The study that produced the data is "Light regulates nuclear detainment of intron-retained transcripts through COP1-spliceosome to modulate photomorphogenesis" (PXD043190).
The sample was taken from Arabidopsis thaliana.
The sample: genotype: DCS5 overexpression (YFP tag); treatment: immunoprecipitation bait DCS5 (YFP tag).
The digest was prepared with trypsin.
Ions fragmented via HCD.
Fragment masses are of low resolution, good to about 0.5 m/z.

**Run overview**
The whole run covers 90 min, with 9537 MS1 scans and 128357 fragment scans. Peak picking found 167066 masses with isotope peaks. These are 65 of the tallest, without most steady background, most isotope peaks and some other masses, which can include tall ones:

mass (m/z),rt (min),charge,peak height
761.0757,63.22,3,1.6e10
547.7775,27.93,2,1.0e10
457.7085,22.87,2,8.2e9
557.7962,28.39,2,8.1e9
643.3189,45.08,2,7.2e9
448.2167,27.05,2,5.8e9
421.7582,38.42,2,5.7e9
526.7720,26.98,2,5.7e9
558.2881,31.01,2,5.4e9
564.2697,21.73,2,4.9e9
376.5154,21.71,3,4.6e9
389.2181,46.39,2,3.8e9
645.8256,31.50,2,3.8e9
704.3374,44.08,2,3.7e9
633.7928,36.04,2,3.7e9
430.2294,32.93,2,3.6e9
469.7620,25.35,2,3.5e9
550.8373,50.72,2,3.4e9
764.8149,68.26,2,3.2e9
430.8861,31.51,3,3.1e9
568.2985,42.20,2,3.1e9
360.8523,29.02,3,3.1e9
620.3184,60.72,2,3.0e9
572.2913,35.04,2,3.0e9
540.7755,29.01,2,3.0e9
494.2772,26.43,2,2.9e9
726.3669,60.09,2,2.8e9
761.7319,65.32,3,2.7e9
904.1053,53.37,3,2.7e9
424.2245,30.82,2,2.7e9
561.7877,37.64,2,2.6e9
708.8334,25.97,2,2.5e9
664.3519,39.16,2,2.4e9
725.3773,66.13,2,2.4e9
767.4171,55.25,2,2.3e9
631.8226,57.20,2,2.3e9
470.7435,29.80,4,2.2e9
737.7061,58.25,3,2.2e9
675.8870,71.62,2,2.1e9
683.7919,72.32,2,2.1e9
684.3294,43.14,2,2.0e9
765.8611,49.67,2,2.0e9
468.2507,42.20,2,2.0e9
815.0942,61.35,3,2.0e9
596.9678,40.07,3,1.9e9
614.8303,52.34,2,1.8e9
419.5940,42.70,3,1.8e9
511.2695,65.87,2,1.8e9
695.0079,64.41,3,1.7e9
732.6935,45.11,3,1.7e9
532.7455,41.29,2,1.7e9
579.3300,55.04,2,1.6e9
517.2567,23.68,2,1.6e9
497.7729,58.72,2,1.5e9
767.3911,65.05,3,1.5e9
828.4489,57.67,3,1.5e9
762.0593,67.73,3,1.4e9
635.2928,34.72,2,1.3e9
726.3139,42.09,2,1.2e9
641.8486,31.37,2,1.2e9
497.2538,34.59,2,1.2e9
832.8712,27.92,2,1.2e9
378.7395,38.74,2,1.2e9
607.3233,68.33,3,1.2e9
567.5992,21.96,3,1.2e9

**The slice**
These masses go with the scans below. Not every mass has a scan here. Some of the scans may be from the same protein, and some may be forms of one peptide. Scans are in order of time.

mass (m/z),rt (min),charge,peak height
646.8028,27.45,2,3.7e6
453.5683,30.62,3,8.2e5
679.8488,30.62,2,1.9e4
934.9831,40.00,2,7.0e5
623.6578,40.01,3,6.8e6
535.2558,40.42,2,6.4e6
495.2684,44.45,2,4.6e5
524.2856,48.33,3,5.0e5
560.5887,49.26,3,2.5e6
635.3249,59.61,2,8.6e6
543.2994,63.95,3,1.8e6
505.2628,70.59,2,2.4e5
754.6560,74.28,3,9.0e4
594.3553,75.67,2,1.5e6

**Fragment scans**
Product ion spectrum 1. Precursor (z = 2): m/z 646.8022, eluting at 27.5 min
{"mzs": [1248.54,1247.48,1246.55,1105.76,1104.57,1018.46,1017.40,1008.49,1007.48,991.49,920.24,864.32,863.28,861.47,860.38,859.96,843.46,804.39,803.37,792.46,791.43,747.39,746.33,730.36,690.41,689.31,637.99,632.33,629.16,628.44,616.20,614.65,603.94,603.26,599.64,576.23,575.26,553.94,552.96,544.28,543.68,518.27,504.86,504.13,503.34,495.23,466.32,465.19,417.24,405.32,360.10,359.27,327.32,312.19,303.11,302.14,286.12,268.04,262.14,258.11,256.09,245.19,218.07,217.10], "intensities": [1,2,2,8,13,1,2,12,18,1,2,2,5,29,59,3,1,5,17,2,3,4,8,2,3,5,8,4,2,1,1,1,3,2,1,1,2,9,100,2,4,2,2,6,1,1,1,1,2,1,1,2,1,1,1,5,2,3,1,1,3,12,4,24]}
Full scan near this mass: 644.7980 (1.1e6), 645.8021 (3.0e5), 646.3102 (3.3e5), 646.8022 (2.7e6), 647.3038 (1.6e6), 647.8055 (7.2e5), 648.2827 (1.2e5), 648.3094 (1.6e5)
What each peak is: 417.24 [y4] | 518.27 [y5] | 575.26 [y6] | 632.33 [y7] | 689.31 [y8] | 746.33 [y9] | 803.37 [y10] | 860.38 [y11] | 1007.48 [y12] | 504.13 [y12^2] | 1104.57 [y13] | 552.96 [y13^2] | 603.26 [y14^2] | 268.04 [b3-H2O] | 637.99 [parent-H2O^2] | 804.39 [y10 isotope] | 861.47 [y11 isotope] | 1008.49 [y12 isotope] | 1105.76 [y13 isotope]
Rank 1: STPFGGGGGGTGGQR, very strong, 99%
From: hypothetical protein (At4g28480, A0A178V4Q1)

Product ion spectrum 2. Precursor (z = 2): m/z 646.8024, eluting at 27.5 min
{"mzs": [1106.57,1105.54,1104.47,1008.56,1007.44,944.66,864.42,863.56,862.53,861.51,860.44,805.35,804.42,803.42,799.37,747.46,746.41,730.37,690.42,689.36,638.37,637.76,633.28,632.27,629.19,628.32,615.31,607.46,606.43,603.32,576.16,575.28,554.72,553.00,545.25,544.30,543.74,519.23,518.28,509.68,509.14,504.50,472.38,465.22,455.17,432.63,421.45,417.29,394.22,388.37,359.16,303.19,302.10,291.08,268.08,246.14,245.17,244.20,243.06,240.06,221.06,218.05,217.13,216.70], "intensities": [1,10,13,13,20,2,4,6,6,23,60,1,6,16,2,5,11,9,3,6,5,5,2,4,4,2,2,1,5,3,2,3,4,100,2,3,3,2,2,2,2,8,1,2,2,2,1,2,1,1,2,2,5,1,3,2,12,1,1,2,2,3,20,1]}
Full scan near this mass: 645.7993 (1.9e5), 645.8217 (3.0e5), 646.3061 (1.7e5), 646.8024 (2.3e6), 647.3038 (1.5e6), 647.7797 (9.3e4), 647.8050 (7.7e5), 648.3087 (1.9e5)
The same precursor as scan 1 and at about the same time. The peaks in common include that scan's y9, y10, y11, y12, y12^2, y13, y13^2 and y14^2.
What each peak is: 417.29 [y4] | 518.28 [y5] | 575.28 [y6] | 632.27 [y7] | 689.36 [y8] | 746.41 [y9] | 803.42 [y10] | 860.44 [y11] | 1007.44 [y12] | 504.50 [y12^2] | 1104.47 [y13] | 553.00 [y13^2] | 603.32 [y14^2] | 543.74 [y13-H2O^2] | 268.08 [b3-H2O] | 637.76 [parent-H2O^2] | 804.42 [y10 isotope] | 861.51 [y11 isotope] | 1008.56 [y12 isotope] | 1105.54 [y13 isotope]
Rank 1: STPFGGGGGGTGGQR, very strong, 99%
From: hypothetical protein (At4g28480, A0A178V4Q1)

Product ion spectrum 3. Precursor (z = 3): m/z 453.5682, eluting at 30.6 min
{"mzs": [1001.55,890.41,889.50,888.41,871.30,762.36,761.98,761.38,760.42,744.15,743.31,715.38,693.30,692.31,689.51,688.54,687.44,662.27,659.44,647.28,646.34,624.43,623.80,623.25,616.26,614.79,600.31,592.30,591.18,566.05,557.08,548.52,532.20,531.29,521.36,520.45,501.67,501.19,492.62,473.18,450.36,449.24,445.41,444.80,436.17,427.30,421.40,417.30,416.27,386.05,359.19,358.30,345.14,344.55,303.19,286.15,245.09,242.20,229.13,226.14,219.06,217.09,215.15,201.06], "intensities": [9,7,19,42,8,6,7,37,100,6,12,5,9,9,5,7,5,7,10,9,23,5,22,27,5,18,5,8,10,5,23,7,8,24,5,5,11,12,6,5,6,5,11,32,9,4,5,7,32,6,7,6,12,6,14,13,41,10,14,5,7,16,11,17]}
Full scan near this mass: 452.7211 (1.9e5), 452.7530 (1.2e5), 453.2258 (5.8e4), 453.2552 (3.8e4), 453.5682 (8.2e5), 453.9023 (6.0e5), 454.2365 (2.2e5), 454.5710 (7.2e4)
What each peak is: 303.19 [y2] | 416.27 [y3] | 531.29 [y4] | 646.34 [y5] | 760.42 [y6] | 888.41 [y7] | 444.80 [y7^2] | 1001.55 [y8] | 501.19 [y8^2] | 566.05 [y9^2] | 623.25 [y10^2] | 229.13 [b2] | 358.30 [b3] | 286.15 [y2-NH3] | 743.31 [y6-NH3] | 201.06 [a2] | 417.30 [y3 isotope] | 532.20 [y4 isotope] | 647.28 [y5 isotope] | 744.15 [y6-NH3 isotope] | 761.38 [y6 isotope] | 889.50 [y7 isotope]
Rank 1: IDELKNDDIQR, very strong, 99%
From: Serine/threonine-protein phosphatase 2A 65 kDa regulatory subunit A gamma isoform (PP2AA3, Q38951)

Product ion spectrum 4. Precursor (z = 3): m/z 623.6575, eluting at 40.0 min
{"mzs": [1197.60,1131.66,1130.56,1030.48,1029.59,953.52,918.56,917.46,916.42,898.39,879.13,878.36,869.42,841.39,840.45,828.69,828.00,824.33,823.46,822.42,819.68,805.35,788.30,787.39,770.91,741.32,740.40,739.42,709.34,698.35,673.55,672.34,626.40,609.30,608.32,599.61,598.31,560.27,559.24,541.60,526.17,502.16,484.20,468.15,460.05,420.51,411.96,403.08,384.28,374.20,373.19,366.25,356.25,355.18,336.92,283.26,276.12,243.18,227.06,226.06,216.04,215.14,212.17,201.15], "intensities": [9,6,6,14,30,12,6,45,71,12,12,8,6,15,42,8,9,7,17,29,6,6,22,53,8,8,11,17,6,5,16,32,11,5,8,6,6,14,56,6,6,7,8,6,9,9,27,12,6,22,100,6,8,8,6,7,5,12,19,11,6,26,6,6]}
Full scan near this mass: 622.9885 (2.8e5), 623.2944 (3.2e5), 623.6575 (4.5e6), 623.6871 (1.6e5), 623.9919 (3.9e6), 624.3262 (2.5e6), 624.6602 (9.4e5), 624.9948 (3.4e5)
What each peak is: 276.12 [y2] | 373.19 [y3] | 502.16 [y4] | 559.24 [y5] | 672.34 [y6] | 336.92 [y6^2] | 787.39 [y7] | 916.42 [y8] | 1029.59 [y9] | 1130.56 [y10] | 770.91 [y14^2] | 828.00 [y15^2] | 878.36 [y16^2] | 215.14 [b2] | 739.42 [b7] | 840.45 [b8] | 953.52 [b9] | 1197.60 [b11] | 355.18 [y3-H2O] | 356.25 [y3-NH3] | 484.20 [y4-H2O] | 898.39 [y8-H2O] | 869.42 [y16-H2O^2] | 822.42 [b8-H2O] | 411.96 [b8-H2O^2] | 374.20 [y3 isotope] | 560.27 [y5 isotope] | 788.30 [y7 isotope] | 823.46 [b8-H2O isotope] | 841.39 [b8 isotope] | 917.46 [y8 isotope] | 1030.48 [y9 isotope]
Rank 1: LTNKPNATIEDLGEPEK, very strong, 99%
From: PsbP domain-containing protein 6, chloroplastic (PPD6, Q9LXX5)

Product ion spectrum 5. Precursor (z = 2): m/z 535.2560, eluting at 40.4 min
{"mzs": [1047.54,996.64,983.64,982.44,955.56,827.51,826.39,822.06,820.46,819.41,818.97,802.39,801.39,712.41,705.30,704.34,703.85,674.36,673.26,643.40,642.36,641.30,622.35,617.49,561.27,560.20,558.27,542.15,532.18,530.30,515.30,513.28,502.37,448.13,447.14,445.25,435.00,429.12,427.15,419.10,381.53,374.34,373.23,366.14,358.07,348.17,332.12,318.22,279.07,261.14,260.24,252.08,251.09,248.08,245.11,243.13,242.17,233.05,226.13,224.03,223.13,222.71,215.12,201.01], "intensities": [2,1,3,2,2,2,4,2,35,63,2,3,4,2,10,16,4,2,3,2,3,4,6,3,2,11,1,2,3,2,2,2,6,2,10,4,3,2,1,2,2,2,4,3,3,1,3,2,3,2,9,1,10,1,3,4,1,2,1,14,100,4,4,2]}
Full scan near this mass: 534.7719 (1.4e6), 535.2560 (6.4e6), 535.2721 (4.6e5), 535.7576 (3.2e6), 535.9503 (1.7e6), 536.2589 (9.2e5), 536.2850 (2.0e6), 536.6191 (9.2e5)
What each peak is: 260.24 [y2] | 373.23 [y3] | 502.37 [y4] | 617.49 [y5] | 704.34 [y6] | 819.41 [y7] | 982.44 [y8] | 251.09 [b2] | 366.14 [b3] | 243.13 [y2-NH3] | 801.39 [y7-H2O] | 223.13 [a2] | 820.46 [y7 isotope]
Rank 1: SYDSDELLK, very strong, 99%
From: PsbP domain-containing protein 6, chloroplastic (PPD6, Q9LXX5)

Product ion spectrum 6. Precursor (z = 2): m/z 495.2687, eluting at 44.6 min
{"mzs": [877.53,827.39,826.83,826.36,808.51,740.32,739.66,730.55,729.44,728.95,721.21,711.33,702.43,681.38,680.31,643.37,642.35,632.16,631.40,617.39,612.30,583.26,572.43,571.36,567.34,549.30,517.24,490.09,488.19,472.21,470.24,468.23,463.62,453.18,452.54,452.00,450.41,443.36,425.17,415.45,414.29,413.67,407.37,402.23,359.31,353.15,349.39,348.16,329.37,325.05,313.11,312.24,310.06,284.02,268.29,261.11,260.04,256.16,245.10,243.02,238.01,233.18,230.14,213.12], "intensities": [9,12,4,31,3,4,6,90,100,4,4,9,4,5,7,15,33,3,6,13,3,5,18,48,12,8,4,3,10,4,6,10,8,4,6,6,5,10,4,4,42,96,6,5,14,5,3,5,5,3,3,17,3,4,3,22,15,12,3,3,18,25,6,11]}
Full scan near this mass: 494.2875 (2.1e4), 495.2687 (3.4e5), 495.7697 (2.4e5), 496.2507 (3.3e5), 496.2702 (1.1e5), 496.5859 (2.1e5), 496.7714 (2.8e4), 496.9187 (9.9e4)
What each peak is: 359.31 [y3] | 571.36 [y5] | 642.35 [y6] | 729.44 [y7] | 826.36 [y8] | 413.67 [y8^2] | 261.11 [b2] | 348.16 [b3] | 631.40 [b6] | 711.33 [y7-H2O] | 808.51 [y8-H2O] | 233.18 [a2] | 572.43 [y5 isotope] | 643.37 [y6 isotope]
Rank 1: YPSAPDVLK, very strong, 99%
From: Serine/threonine-protein phosphatase 2A 65 kDa regulatory subunit A gamma isoform (PP2AA3, Q38951)

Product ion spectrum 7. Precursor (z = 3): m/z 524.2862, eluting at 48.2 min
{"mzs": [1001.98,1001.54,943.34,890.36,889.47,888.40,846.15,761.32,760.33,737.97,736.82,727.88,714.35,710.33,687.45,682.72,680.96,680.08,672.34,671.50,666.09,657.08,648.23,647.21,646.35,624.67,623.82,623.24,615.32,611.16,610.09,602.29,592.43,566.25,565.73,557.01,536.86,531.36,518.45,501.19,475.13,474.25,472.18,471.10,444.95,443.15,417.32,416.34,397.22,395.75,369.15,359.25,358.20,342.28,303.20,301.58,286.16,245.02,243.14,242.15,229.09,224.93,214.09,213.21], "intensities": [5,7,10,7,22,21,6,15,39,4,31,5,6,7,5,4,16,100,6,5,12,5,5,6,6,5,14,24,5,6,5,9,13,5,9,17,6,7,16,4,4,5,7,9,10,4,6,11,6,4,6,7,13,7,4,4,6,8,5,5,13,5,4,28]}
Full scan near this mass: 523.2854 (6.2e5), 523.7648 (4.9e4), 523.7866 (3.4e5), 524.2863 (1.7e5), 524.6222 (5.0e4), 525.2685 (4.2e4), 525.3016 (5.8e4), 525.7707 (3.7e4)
Relative to scan 3, this peptide measures about 212.15 Da heavier. The peaks in common include scan 3's y4, y5, y6, y7, y7^2, y8, y9^2 and y10^2.
What each peak is: 303.20 [y2] | 416.34 [y3] | 531.36 [y4] | 646.35 [y5] | 760.33 [y6] | 888.40 [y7] | 444.95 [y7^2] | 1001.54 [y8] | 565.73 [y9^2] | 623.24 [y10^2] | 680.08 [y11^2] | 736.82 [y12^2] | 213.21 [b2] | 342.28 [b6^2] | 557.01 [y9-H2O^2] | 518.45 [parent-H2O^3] | 761.32 [y6 isotope]
Rank 1: VLIDELKNDDIQR, very strong, 99%
From: Serine/threonine-protein phosphatase 2A 65 kDa regulatory subunit A gamma isoform (PP2AA3, Q38951)

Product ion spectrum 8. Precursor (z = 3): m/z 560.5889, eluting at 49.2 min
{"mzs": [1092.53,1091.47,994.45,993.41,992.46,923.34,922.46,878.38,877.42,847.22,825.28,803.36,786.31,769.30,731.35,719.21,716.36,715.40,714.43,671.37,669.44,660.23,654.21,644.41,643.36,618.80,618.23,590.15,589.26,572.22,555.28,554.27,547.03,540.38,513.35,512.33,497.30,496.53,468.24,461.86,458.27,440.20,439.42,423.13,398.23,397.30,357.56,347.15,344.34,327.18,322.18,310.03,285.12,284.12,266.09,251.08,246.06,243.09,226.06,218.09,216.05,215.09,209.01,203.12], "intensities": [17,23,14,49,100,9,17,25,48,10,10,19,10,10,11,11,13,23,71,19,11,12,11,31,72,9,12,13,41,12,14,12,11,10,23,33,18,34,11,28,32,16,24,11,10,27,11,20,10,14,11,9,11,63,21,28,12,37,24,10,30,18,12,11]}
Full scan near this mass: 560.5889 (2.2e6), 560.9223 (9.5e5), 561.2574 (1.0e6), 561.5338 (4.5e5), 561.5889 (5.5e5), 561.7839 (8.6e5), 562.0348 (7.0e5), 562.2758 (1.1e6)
What each peak is: 284.12 [y2] | 397.30 [y3] | 512.33 [y4] | 643.36 [y5] | 322.18 [y5^2] | 714.43 [y6] | 877.42 [y7] | 439.42 [y7^2] | 992.46 [y8] | 496.53 [y8^2] | 1091.47 [y9] | 243.09 [b2] | 458.27 [b4] | 589.26 [b5] | 803.36 [b7] | 226.06 [b2-NH3] | 327.18 [b3-NH3] | 572.22 [b5-NH3] | 215.09 [a2] | 398.23 [y3 isotope] | 590.15 [b5 isotope] | 644.41 [y5 isotope] | 715.40 [y6 isotope] | 878.38 [y7 isotope] | 993.41 [y8 isotope] | 1092.53 [y9 isotope]
Rank 1: NQTNMVDYAMDIHK, very strong, 99%
From: Eukaryotic translation initiation factor 3 subunit E (TIF3E1, Q9C5Z3)

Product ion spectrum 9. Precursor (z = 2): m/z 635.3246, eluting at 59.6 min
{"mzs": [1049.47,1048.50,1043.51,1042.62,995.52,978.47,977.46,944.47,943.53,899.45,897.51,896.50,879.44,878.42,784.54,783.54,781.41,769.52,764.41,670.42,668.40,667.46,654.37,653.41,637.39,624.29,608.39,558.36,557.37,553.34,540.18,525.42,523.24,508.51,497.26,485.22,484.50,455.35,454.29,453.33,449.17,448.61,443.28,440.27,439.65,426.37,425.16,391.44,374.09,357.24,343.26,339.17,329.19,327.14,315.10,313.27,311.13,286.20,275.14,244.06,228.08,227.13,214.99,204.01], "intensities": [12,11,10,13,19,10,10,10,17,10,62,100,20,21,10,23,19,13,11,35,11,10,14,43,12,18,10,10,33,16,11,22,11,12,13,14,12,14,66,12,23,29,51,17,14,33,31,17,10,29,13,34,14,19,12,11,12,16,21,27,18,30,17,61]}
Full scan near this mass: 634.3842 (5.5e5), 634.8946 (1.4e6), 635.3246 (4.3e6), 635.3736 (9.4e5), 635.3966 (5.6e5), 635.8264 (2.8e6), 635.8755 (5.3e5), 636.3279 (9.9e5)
What each peak is: 204.01 [y2] | 275.14 [y3] | 374.09 [y4] | 329.19 [b3] | 443.28 [b4] | 540.18 [b5] | 653.41 [b6] | 781.41 [b7] | 896.50 [b8] | 995.52 [b9] | 311.13 [b3-H2O] | 425.16 [b4-H2O] | 523.24 [b5-NH3] | 764.41 [b7-NH3] | 878.42 [b8-H2O] | 977.46 [b9-H2O] | 1048.50 [b10-H2O] | 654.37 [b6 isotope] | 897.51 [b8 isotope]
Rank 1: QSLNPLQDVAAN, very strong, 99%
From: Probable plastid-lipid-associated protein 3, chloroplastic (PAP3, O82291)

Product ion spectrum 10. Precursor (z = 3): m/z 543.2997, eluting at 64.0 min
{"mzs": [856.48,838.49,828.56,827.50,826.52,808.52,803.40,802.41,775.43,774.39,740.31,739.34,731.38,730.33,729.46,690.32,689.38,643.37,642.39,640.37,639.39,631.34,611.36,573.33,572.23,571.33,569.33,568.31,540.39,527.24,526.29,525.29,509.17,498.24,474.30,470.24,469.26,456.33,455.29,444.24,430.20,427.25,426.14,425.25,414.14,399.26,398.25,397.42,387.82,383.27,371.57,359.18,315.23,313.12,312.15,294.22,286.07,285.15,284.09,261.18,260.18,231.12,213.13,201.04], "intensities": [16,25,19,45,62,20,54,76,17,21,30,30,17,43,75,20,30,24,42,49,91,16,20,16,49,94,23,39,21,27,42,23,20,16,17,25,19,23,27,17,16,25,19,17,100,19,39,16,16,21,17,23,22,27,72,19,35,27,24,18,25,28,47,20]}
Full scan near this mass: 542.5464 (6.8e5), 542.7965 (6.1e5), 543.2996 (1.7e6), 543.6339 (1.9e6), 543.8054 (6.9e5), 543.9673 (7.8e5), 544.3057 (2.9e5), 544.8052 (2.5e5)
Against scan 6, this peptide measures about 638.35 Da heavier. Shared peaks include that scan's y3, y5, y6, y8 and y8^2.
What each peak is: 260.18 [y2] | 359.18 [y3] | 474.30 [y4] | 571.33 [y5] | 642.39 [y6] | 826.52 [y8] | 414.14 [y8^2] | 455.29 [b4] | 568.31 [b5] | 639.39 [b6] | 802.41 [b7] | 427.25 [a4] | 611.36 [a6] | 729.46 [y7 or y13^2] | 640.37 [b6 isotope]
Rank 1: GIFHIAYPSAPDVLK, very strong, 99%
From: Serine/threonine-protein phosphatase 2A 65 kDa regulatory subunit A gamma isoform (PP2AA3, Q38951)

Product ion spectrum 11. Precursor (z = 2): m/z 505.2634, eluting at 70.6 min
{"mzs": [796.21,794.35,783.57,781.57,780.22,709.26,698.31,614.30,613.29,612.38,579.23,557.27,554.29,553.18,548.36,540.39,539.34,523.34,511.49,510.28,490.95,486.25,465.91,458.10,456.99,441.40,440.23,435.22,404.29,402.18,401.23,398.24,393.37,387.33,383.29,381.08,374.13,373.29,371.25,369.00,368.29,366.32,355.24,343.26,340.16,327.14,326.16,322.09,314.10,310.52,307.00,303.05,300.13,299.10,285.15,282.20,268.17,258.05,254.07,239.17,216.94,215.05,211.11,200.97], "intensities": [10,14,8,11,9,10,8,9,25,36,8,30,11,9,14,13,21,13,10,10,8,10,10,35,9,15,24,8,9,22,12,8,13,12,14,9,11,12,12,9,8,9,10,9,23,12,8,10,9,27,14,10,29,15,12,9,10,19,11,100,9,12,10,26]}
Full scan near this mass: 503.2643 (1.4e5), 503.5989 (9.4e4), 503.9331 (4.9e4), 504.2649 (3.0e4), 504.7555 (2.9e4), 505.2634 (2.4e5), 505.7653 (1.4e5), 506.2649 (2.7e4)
What each peak is: 239.17 [y2] | 340.16 [y3] | 300.13 [b3] | 371.25 [b4] | 486.25 [b5] | 557.27 [b6] | 435.22 [y4-H2O] | 282.20 [b3-H2O] | 539.34 [b6-H2O] | 343.26 [a4]
Rank 1: VSLADALTGY, very strong, 99%
From: hypothetical protein (At4g28480, A0A178V4Q1)

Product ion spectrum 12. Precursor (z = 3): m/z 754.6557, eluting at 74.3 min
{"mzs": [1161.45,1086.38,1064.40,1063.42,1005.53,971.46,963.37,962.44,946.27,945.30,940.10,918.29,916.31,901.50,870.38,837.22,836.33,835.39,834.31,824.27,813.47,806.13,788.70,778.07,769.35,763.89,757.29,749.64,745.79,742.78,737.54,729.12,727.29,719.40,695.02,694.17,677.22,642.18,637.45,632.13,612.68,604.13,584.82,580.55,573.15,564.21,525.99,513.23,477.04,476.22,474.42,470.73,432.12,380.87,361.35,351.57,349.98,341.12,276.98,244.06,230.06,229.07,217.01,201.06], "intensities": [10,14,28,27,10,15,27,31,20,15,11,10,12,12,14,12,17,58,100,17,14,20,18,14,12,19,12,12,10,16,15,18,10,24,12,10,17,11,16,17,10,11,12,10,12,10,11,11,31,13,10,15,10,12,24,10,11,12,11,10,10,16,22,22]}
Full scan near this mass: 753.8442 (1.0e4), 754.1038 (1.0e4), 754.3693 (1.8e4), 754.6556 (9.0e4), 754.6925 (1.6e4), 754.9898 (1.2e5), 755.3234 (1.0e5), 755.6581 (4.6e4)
What each peak is: 361.35 [y3] | 476.22 [y4] | 604.13 [y5] | 719.40 [y6] | 834.31 [y7] | 962.44 [y8] | 1063.42 [y9] | 217.01 [b2] | 477.04 [b4] | 564.21 [b5] | 971.46 [b8] | 1086.38 [b9] | 677.22 [b6-H2O] | 824.27 [b7-H2O] | 835.39 [y7 isotope]
Rank 1: TDIM[Oxidation]SMFEDLTQDDQDSVR, strong, 85% or TDIMSM[Oxidation]FEDLTQDDQDSVR, very weak, 10%
The peaks do not settle the modification site.
From: Serine/threonine-protein phosphatase 2A 65 kDa regulatory subunit A gamma isoform (PP2AA3, Q38951)

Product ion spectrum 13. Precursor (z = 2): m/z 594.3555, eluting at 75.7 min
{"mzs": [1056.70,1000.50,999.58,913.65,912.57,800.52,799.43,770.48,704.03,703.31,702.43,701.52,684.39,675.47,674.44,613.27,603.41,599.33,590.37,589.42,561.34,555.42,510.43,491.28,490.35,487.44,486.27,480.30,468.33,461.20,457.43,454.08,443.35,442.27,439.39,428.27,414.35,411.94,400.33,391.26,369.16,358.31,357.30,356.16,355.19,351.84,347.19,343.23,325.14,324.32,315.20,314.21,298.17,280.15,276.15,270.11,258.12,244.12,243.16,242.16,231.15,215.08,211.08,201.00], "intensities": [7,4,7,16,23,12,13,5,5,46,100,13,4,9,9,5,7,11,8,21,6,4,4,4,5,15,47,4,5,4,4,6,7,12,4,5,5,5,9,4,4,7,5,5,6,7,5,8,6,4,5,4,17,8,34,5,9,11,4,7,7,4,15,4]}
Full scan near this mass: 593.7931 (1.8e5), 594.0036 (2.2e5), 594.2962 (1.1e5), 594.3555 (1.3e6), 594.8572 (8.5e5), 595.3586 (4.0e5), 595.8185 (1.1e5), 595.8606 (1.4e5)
What each peak is: 276.15 [y3] | 486.27 [y5] | 599.33 [y6] | 244.12 [b2] | 343.23 [b3] | 442.27 [b4] | 589.42 [b5] | 702.43 [b6] | 799.43 [b7] | 400.33 [b7^2] | 912.57 [b8] | 999.58 [b9] | 1056.70 [b10] | 258.12 [y3-H2O] | 468.33 [y5-H2O] | 325.14 [b3-H2O] | 684.39 [b6-H2O] | 315.20 [a3] | 414.35 [a4] | 561.34 [a5] | 674.44 [a6] | 487.44 [y5 isotope] | 590.37 [b5 isotope] | 703.31 [b6 isotope] | 913.65 [b8 isotope] | 1000.50 [b9 isotope]
Rank 1: KDVVFLPISGL, very strong, 99%
From: T10O22.4 (Q9LM39)

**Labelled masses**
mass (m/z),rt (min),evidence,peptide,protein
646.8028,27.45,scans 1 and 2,STPFGGGGGGTGGQR,hypothetical protein (A0A178V4Q1)
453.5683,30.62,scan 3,IDELKNDDIQR,PP2AA3
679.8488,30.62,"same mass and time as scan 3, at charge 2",IDELKNDDIQR,PP2AA3
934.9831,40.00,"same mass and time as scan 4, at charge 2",LTNKPNATIEDLGEPEK,PPD6
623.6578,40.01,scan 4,LTNKPNATIEDLGEPEK,PPD6
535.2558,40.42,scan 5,SYDSDELLK,PPD6
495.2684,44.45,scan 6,YPSAPDVLK,PP2AA3
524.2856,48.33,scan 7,VLIDELKNDDIQR,PP2AA3
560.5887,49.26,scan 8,NQTNMVDYAMDIHK,TIF3E1
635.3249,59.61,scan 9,QSLNPLQDVAAN,PAP3
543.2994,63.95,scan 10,GIFHIAYPSAPDVLK,PP2AA3
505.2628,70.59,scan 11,VSLADALTGY,hypothetical protein (A0A178V4Q1)
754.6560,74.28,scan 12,TDIM[Oxidation]SMFEDLTQDDQDSVR (site uncertain),PP2AA3
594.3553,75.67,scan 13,KDVVFLPISGL,T10O22.4 (Q9LM39)

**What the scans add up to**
- Scans 1, 2 and 11: 2 peptides of hypothetical protein (At4g28480, A0A178V4Q1). These scans cover residues 118-132 and 269-278 of its 348 residues.
- Scans 3, 6, 7, 10 and 12: 5 peptides of Serine/threonine-protein phosphatase 2A 65 kDa regulatory subunit A gamma isoform (PP2AA3, Q38951). These scans cover residues 13-25, 147-161 and 201-219 of its 587 residues.
- Scans 4 and 5: 2 peptides of PsbP domain-containing protein 6, chloroplastic (PPD6, Q9LXX5). These scans cover residues 159-175 and 188-196 of its 262 residues.